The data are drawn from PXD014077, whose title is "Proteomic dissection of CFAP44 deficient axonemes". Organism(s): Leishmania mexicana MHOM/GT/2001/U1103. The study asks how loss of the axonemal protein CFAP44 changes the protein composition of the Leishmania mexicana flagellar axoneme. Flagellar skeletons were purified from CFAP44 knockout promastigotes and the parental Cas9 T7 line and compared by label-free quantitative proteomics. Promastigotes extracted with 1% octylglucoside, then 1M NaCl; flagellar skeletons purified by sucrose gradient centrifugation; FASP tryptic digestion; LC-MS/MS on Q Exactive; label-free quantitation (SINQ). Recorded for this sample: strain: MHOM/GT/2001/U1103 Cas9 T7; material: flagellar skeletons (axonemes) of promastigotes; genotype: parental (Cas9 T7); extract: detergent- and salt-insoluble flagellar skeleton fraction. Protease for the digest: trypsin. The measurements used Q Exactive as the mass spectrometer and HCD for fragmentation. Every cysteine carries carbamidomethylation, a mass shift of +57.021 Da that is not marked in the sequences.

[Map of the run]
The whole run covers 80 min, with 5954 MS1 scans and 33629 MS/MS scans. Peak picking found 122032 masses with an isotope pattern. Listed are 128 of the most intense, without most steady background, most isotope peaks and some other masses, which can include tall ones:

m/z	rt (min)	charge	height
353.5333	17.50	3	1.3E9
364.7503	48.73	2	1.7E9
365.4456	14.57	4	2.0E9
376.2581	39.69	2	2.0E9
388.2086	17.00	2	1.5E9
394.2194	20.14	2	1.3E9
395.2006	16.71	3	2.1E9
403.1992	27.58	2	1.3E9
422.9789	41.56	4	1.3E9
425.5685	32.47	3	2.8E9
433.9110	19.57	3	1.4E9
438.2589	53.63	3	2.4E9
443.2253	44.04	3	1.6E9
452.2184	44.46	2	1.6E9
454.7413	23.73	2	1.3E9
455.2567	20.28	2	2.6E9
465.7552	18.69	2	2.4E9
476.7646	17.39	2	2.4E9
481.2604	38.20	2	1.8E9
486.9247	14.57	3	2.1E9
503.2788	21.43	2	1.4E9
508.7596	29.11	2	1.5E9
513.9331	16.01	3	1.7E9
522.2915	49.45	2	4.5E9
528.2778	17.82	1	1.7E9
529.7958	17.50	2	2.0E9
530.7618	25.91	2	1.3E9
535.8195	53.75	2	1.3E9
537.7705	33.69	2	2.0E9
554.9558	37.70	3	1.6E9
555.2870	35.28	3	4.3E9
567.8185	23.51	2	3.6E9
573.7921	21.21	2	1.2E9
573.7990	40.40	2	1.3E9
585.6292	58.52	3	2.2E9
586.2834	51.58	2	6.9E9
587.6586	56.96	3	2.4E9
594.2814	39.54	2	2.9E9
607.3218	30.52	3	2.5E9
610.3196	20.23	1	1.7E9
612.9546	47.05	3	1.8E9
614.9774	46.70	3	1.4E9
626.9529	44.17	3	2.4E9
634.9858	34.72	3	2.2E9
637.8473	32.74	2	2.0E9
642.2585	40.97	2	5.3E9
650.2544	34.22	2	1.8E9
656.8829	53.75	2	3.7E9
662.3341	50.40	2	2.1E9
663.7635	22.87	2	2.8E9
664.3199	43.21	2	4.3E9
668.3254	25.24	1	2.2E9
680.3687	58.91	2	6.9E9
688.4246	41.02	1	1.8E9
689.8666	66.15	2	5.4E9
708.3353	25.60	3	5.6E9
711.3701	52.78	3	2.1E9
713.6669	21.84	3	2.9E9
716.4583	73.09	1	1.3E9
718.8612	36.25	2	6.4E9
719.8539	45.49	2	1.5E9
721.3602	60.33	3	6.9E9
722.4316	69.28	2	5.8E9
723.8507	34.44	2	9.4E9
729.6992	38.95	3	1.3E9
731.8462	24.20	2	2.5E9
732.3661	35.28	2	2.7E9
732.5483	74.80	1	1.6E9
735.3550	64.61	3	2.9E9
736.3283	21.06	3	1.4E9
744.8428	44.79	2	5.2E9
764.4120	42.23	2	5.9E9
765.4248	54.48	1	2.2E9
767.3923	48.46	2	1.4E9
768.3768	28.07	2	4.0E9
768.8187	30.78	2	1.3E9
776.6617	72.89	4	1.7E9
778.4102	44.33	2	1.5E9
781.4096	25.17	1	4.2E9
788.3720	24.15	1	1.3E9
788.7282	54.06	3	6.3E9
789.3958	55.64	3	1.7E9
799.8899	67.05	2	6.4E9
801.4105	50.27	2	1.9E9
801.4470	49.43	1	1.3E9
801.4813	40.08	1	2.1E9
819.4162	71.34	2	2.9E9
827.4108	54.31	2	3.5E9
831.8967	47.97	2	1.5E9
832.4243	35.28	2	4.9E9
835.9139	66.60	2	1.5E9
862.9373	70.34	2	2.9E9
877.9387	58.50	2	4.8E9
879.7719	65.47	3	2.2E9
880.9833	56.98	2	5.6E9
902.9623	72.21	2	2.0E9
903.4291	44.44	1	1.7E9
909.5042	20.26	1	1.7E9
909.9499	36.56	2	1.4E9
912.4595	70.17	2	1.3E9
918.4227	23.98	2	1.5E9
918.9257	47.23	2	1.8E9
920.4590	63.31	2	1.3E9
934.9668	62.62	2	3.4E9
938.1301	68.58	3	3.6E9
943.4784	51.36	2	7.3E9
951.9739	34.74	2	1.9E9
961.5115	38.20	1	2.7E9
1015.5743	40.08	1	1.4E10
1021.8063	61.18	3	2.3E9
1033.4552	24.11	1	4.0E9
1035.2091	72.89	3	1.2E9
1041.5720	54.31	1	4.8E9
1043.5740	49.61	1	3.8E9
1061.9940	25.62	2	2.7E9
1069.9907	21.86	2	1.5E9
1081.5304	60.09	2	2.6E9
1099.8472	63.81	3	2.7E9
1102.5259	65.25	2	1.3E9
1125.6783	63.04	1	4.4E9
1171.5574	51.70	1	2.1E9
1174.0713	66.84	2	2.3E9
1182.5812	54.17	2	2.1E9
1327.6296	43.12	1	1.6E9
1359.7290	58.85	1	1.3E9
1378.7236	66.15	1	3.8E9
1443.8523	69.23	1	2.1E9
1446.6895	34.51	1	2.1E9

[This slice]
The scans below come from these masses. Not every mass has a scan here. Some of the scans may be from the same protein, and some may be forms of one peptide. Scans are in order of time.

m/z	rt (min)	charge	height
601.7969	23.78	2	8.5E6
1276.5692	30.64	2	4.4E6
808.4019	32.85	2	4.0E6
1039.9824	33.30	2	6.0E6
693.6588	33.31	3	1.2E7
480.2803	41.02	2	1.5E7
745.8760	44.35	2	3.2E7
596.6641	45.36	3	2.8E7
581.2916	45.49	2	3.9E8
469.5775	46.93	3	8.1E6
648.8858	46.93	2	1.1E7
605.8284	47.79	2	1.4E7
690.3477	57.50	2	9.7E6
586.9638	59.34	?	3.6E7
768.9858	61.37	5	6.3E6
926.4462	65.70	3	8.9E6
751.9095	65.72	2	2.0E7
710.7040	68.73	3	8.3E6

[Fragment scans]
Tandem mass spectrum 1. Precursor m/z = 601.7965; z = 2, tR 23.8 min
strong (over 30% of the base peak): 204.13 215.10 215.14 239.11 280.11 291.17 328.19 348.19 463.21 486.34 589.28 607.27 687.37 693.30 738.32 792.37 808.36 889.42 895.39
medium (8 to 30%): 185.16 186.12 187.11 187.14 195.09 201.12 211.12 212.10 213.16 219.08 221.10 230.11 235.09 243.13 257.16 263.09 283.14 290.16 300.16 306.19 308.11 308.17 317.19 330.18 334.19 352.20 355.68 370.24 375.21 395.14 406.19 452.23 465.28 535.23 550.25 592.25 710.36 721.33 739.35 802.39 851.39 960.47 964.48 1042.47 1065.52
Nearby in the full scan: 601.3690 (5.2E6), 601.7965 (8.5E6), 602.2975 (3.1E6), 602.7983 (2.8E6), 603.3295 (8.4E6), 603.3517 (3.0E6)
Assignment: no reliable match

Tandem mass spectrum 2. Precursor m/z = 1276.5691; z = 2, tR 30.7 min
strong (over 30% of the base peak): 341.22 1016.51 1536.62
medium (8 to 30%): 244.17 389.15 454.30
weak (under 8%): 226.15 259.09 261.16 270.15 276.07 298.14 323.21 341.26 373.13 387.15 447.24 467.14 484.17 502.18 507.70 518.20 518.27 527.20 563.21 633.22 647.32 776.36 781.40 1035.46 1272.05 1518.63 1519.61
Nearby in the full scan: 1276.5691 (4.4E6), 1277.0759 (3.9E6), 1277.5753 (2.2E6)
Assignment: no reliable match

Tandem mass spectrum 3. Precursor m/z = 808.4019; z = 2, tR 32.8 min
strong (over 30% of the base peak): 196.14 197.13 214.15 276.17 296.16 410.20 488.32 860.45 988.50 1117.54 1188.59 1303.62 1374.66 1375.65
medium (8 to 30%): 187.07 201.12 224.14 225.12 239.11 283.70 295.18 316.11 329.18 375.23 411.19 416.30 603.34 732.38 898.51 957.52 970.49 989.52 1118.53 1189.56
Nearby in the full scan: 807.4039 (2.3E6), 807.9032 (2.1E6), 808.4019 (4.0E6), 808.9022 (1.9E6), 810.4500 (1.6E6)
Assignment: QLADAEQQEDIVTR
P(correct): 99%
From: Nucleolar protein (LMXM_30_0190, E9B1G7)
Explained peaks:
mz,ion
187.07,int. AD
201.12,int. VT
214.15,a2
224.14,b2-18
225.12,b2-17
276.17,y2
295.18,b3-18
296.16,b3-17
316.11,int. DAE
375.23,y3
410.20,b4-18
411.19,b4-17
488.32,y4
603.34,y5
732.38,y6
860.45,y7
970.49,y8-18
988.50,y8
1117.54,y9
1188.59,y10
1303.62,y11
1374.66,y12

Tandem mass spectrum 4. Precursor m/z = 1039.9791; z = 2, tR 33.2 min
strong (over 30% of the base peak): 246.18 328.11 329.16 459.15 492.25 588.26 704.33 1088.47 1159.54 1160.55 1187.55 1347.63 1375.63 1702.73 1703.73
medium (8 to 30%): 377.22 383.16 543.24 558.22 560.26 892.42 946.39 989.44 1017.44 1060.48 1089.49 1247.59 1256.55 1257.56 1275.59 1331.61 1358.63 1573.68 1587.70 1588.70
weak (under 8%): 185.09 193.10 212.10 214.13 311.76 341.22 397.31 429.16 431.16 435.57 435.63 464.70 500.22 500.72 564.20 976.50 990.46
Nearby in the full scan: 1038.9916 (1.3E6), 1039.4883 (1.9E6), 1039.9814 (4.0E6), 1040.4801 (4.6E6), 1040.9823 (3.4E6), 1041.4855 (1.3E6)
Assignment: RGDCVPSSSAAVSTPDDMVK
P(correct): 99%
From: Dynein heavy chain (LMXM_36_0950, E9ASL5)
Explained peaks:
mz,ion
185.09,int. PS
214.13,b2
246.18,y2
328.11,int. PDD
329.16,b3
377.22,y3
429.16,int. TPDD
459.15,int. PDDM
492.25,y4
500.22,b10-18^2
500.72,b10-17^2
558.22,int. PDDMV
560.26,a5
588.26,b5
704.33,y6
892.42,y8
946.39,b9
989.44,a10
1017.44,b10
1060.48,a11
1088.47,b11
1159.54,a12
1160.55,a12+i
1187.55,b12
1256.55,b13-18
1257.56,b13-17
1347.63,a14
1375.63,b14
1587.70,b16
1702.73,b17
1703.73,b17+i

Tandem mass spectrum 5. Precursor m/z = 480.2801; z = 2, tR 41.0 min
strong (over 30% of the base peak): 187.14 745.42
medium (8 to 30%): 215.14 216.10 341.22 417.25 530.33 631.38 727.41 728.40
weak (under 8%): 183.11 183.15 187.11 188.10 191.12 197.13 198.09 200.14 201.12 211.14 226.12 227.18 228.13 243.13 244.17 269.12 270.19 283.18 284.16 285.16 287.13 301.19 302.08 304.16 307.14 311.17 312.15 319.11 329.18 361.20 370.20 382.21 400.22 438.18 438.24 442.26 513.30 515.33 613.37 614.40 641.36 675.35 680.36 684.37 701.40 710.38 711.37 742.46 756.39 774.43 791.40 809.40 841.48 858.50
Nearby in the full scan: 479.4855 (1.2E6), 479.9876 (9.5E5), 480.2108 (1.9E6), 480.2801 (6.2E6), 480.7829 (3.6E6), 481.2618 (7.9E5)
Assignment: TLNTLLER
P(correct): 99%
From: Dynein heavy chain (LMXM_36_0950, E9ASL5)
Explained peaks:
mz,ion
187.14,a2
188.10,int. NT-28
197.13,b2-18
198.09,int. NT-18
200.14,int. LN-28
215.14,b2
216.10,int. NT
227.18,int. LL
228.13,int. LN
243.13,int. LE
287.13,y2-17
301.19,a3
304.16,y2
311.17,b3-18
312.15,b3-17
329.18,b3
400.22,y3-17
417.25,y3
442.26,int. LNTL
513.30,y4-17
530.33,y4
613.37,y5-18
631.38,y5
727.41,y6-18
728.40,y6-17
745.42,y6
841.48,y7-17
858.50,y7

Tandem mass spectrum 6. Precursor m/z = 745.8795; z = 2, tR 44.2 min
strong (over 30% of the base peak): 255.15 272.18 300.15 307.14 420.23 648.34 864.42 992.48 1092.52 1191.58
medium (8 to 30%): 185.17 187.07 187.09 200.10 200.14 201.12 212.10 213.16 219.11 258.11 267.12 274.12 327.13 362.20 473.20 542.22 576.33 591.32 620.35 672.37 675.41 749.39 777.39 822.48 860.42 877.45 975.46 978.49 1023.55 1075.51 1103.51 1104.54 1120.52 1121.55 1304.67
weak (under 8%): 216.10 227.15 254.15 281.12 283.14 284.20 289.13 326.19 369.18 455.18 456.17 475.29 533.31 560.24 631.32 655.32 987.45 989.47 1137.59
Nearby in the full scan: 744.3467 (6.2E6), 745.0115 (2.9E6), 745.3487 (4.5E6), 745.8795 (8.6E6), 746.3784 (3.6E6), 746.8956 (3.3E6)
Assignment: ADLVNTQESILCK
P(correct): 99%
From: Dynein heavy chain (LMXM_36_0950, E9ASL5)
Explained peaks:
mz,ion
187.07,b2
289.13,y2-18
300.15,b3
307.14,y2
420.23,y3
473.20,int. NTQE
533.31,y4
620.35,y5
749.39,y6
860.42,y7-17
877.45,y7
978.49,y8
1075.51,y9-17
1092.52,y9
1191.58,y10
1304.67,y11
Likely interfering peptide: IGSPNSNFVTLTNK (2+), giving y3 362.20, y4 475.29, y5 576.33, y6 675.41, y7 822.48, y9 1023.55, y10 1137.59

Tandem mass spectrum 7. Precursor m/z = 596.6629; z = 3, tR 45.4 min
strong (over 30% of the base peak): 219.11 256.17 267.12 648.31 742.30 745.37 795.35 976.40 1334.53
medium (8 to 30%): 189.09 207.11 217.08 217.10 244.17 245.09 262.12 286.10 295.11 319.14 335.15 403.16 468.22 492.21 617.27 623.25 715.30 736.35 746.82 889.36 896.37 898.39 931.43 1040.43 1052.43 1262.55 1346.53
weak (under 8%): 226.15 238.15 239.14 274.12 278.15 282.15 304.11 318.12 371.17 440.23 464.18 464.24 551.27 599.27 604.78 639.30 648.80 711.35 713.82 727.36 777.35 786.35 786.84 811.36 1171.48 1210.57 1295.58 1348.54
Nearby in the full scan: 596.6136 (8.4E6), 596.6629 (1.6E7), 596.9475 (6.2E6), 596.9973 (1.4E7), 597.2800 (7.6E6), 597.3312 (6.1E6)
Assignment: no confident match

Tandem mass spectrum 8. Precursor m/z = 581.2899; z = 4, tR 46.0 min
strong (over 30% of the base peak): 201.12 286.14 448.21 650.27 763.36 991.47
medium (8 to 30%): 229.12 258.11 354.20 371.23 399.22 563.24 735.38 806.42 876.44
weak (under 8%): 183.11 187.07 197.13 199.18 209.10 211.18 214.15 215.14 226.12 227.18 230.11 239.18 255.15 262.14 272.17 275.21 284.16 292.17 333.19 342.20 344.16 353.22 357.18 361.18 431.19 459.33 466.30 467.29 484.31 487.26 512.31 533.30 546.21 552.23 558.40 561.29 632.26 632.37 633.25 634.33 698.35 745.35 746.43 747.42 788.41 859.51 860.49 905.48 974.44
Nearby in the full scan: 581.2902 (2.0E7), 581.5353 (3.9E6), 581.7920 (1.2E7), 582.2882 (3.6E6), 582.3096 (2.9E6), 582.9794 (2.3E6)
Assignment: unassigned
Seems to contain ions of: GLDLLSDSGER (2+), giving b3 286.14, y3 361.18, b4 399.22, y4 448.21, b5 512.31, y5 563.24, y6 650.27, y7 763.36, y8 876.44, y9 991.47

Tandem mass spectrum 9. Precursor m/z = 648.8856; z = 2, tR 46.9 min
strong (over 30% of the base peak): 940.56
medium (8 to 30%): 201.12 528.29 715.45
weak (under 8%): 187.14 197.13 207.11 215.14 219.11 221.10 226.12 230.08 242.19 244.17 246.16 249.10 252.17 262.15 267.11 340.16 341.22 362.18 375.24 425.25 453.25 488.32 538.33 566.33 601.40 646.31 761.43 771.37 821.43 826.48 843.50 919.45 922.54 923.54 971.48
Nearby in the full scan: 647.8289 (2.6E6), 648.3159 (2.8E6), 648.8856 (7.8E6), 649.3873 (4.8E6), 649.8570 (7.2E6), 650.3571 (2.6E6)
Assignment: DLKPQNLLISR
P(correct): 99%
From: Cell division protein kinase 2 (LMXM_21_1080, E9AV92)
Explained peaks:
mz,ion
201.12,a2
226.12,int. PQ
242.19,int. LK
262.15,y2
340.16,int. PQN
341.22,int. NLL
375.24,y3
453.25,int. PQNL
488.32,y4
566.33,int. PQNLL
601.40,y5
715.45,y6
826.48,y7-17
843.50,y7
922.54,b8
923.54,y8-17
940.56,y8

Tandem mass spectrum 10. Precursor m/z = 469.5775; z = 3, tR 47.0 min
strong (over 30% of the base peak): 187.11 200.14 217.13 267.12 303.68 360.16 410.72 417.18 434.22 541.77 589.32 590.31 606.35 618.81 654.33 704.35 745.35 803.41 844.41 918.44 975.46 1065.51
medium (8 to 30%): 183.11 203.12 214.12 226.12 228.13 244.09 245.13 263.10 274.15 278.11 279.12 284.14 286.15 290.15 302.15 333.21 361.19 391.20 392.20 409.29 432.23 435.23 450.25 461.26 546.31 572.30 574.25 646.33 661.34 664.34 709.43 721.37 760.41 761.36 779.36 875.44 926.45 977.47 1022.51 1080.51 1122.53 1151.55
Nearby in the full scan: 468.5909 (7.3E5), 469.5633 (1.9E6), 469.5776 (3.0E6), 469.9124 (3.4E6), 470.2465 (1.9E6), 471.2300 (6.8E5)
Assignment: VAGPFDVDQFRR
P(correct): 99%
From: Dynein heavy chain (LMXM_36_0950, E9ASL5)
Explained peaks:
mz,ion
200.14,a3
217.13,int. PF-28
226.12,int. AGP
228.13,b3
244.09,int. DQ
245.13,int. PF
263.10,int. FD
302.15,int. GPF
303.68,y4^2
360.16,int. PFD
361.19,y5^2
410.72,y6^2
417.18,int. GPFD
432.23,int. QFR
461.26,y3-17
541.77,y8^2
574.25,int. PFDVD
589.32,y4-17
606.35,y4
618.81,y10^2
654.33,y11^2
704.35,y5-17
721.37,y5
803.41,y6-17
918.44,y7-17
1065.51,y8-17

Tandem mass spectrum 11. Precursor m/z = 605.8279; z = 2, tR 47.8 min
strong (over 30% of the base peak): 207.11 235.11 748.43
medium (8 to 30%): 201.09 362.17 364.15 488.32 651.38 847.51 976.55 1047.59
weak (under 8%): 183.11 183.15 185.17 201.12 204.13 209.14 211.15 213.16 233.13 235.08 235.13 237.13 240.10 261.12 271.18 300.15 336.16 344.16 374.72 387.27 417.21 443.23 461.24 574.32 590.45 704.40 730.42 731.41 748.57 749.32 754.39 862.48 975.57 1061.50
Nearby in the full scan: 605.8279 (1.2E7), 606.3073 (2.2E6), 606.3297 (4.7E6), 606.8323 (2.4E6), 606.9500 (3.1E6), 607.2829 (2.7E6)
Assignment: YAEVPYTVIR
P(correct): 99%
From: Dynein heavy chain (LMXM_36_0950, E9ASL5)
Explained peaks:
mz,ion
183.11,int. TV-18
185.17,int. VI-28
201.09,int. AE
201.12,int. TV
207.11,a2
213.16,int. VI
233.13,int. PY-28
235.11,b2
261.12,int. PY
271.18,y2-17
300.15,int. AEV
336.16,a3
344.16,int. PYT-18
362.17,int. PYT
364.15,b3
374.72,y6^2
387.27,y3
461.24,int. VPYT
488.32,y4
574.32,int. PYTVI
651.38,y5
730.42,y6-18
731.41,y6-17
748.43,y6
847.51,y7
976.55,y8
1047.59,y9

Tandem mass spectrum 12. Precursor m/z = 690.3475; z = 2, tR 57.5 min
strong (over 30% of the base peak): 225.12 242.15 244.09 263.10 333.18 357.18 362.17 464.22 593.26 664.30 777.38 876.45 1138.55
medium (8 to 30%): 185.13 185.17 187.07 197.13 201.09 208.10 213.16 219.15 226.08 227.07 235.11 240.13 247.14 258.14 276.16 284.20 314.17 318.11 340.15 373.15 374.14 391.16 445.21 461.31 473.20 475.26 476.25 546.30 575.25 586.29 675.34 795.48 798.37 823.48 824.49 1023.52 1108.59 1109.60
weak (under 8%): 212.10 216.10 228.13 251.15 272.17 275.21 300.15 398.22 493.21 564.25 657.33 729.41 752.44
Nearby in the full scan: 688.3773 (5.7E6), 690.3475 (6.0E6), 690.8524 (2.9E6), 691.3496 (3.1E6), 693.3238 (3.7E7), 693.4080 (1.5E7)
Assignment: LQDFVLAEMGEK
P(correct): 99%
From: Dynein heavy chain (LMXM_36_0950, E9ASL5)
Explained peaks:
mz,ion
185.13,int. LA
185.17,int. VL-28
187.07,int. GE
201.09,int. AE
213.16,int. VL
216.10,int. QD-28
219.15,int. FV-28
225.12,b2-17
235.11,int. DF-28
242.15,b2
244.09,int. QD
247.14,int. FV
258.14,y2-18
263.10,int. DF
276.16,y2
284.20,int. VLA
314.17,int. LAE
318.11,int. EMG
333.18,y3
340.15,b3-17
357.18,b3
362.17,int. DFV
391.16,int. QDF
464.22,y4
475.26,int. DFVL
575.25,y5-18
586.29,b5-17
593.26,y5
664.30,y6
777.38,y7
876.45,y8
1023.52,y9
1138.55,y10

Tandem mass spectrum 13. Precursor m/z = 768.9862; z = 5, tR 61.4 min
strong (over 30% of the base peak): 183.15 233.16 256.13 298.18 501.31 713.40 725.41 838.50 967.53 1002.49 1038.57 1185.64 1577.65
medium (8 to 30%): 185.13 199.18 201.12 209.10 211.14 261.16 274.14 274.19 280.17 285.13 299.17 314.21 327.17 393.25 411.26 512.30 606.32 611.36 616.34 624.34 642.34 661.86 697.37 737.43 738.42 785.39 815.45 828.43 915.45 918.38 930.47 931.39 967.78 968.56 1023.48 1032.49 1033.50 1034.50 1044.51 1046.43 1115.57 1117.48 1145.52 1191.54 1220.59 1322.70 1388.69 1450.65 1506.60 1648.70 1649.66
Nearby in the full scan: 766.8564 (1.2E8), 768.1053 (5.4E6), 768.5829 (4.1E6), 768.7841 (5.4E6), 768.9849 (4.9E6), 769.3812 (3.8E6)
Assignment: not identified

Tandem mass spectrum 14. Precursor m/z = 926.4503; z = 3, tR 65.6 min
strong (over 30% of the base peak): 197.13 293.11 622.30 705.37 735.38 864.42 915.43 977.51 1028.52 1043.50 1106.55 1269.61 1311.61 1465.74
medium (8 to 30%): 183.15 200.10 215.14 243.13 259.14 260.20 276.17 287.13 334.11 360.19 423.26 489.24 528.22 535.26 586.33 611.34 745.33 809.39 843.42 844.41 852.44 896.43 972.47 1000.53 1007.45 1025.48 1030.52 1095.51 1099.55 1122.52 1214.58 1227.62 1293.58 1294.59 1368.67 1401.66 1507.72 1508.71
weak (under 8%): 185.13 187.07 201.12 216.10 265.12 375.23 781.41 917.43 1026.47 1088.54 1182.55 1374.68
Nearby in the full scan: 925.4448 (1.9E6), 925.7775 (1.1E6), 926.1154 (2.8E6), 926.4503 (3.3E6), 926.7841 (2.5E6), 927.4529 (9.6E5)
Assignment: AGASPLAHFGADSEPVYELELSCVTR isolated at M+1
P(correct): 99%
From: C2 domain-containing protein (LMXM_36_0850, E9ASK5)
Explained peaks:
mz,ion
185.13,int. LA
187.07,int. AD
197.13,int. PV
200.10,b3
201.12,int. LS
215.14,int. EL-28
216.10,int. GAS
243.13,int. EL
259.14,y2-17
265.12,int. YE-28
276.17,y2
287.13,b4
293.11,int. YE
360.19,int. PVY
375.23,y3
489.24,int. EPVY
535.26,y4
622.30,y5
705.37,b8
735.38,y6
852.44,b9
864.42,y7
977.51,y8
1088.54,y9-18
1095.51,b12
1106.55,y9
1182.55,b13
1269.61,y10
1293.58,b14-18
1294.59,b14-18+i
1311.61,b14
1368.67,y11
1465.74,y12
1507.72,b16

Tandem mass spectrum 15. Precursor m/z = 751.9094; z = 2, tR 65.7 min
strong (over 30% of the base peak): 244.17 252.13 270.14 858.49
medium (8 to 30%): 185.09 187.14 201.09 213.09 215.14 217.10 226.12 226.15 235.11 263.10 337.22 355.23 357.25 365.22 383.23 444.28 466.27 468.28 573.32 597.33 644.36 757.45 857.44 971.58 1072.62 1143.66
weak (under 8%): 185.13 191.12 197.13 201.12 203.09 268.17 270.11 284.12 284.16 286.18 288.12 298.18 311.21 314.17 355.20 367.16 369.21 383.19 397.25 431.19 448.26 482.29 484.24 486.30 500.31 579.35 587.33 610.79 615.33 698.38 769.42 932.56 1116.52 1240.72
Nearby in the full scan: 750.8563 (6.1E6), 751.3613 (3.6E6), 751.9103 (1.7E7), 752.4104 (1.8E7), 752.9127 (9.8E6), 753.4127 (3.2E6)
Assignment: FDPATLTLAESLPK
P(correct): 99%
From: Dynein heavy chain (LMXM_36_0950, E9ASL5)
Explained peaks:
mz,ion
185.09,int. DP-28
185.13,int. LA
187.14,int. TL-28
197.13,int. TL-18
201.09,int. AE
201.12,int. SL
213.09,int. DP
215.14,int. TL
226.15,y2-18
235.11,a2
244.17,y2
252.13,int. PAT-18
263.10,b2
268.17,int. ATL-18
270.14,int. PAT
284.12,int. DPA
286.18,int. ATL
288.12,int. AES
298.18,int. SLP
314.17,int. LAE
357.25,y3
383.23,int. PATL
431.19,b4
444.28,y4
486.30,y9^2
573.32,y5
644.36,y6
757.45,y7
858.49,y8
971.58,y9
1072.62,y10
1143.66,y11
1240.72,y12

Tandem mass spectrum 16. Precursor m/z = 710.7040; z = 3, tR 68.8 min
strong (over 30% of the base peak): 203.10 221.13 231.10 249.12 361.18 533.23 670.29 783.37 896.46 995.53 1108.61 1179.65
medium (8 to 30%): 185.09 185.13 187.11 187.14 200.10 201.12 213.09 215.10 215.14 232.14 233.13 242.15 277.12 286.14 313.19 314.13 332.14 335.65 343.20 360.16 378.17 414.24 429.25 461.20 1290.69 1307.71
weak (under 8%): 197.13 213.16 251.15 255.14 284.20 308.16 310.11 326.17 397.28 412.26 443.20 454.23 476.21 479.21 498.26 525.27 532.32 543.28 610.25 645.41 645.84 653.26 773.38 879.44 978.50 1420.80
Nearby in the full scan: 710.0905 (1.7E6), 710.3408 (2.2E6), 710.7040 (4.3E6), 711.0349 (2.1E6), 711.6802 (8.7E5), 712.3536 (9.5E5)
Assignment: TETFETLQAIVLLHGDEGR isolated at M+1
P(correct): 99%
From: Dynein heavy chain (LMXM_36_0950, E9ASL5)
Explained peaks:
mz,ion
185.13,int. AI
187.14,int. TL-28
197.13,int. TL-18
200.10,int. QA
203.10,a2
213.09,b2-18
213.16,int. IV
215.14,int. TL
221.13,int. TF-28
231.10,b2
232.14,y2
242.15,int. LQ
249.12,int. TF
251.15,int. LH
277.12,int. FE
284.20,int. AIV
310.11,int. HGD
313.19,int. LQA
314.13,b3-18
332.14,b3
335.65,y6^2
343.20,int. TLQ
360.16,int. ETF-18
361.18,y3
378.17,int. ETF
397.28,int. AIVL
412.26,int. QAIV
414.24,int. TLQA
461.20,b4-18
476.21,y4
479.21,b4
498.26,y9^2
533.23,y5
645.84,y12-17^2
653.26,y6-17
670.29,y6
783.37,y7
896.46,y8
978.50,y9-17
995.53,y9
1108.61,y10
1179.65,y11
1290.69,y12-17
1307.71,y12

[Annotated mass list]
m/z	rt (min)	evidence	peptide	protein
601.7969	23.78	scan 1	unassigned	-
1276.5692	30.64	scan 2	unassigned	-
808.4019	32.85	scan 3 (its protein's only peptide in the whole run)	QLADAEQQEDIVTR	Nucleolar protein (E9B1G7) (rests on one peptide)
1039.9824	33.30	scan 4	RGDCVPSSSAAVSTPDDMVK	Dynein heavy chain (E9ASL5)
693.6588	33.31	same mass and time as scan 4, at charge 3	RGDCVPSSSAAVSTPDDMVK	Dynein heavy chain (E9ASL5)
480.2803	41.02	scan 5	TLNTLLER	Dynein heavy chain (E9ASL5)
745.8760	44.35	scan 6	ADLVNTQESILCK	Dynein heavy chain (E9ASL5)
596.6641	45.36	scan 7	unassigned	-
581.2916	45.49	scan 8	unassigned	-
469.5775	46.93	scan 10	VAGPFDVDQFRR	Dynein heavy chain (E9ASL5)
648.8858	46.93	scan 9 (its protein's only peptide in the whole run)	DLKPQNLLISR	Cell division protein kinase 2 (E9AV92) (rests on one peptide)
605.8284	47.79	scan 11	YAEVPYTVIR	Dynein heavy chain (E9ASL5)
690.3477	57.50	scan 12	LQDFVLAEMGEK	Dynein heavy chain (E9ASL5)
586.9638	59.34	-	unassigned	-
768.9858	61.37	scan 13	unassigned	-
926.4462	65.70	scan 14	AGASPLAHFGADSEPVYELELSCVTR isolated at M+1	C2 domain-containing protein (E9ASK5)
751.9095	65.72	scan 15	FDPATLTLAESLPK	Dynein heavy chain (E9ASL5)
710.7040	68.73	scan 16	TETFETLQAIVLLHGDEGR isolated at M+1	Dynein heavy chain (E9ASL5)

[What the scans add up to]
- Scans 4, 5, 6, 10, 11, 12, 15 and 16: 8 peptides of Dynein heavy chain (LMXM_36_0950, E9ASL5). These scans cover residues 3313-3325, 3570-3581, 3793-3802, 3822-3829, 3889-3927, 3937-3948 and 4114-4127 of its 4204 residues.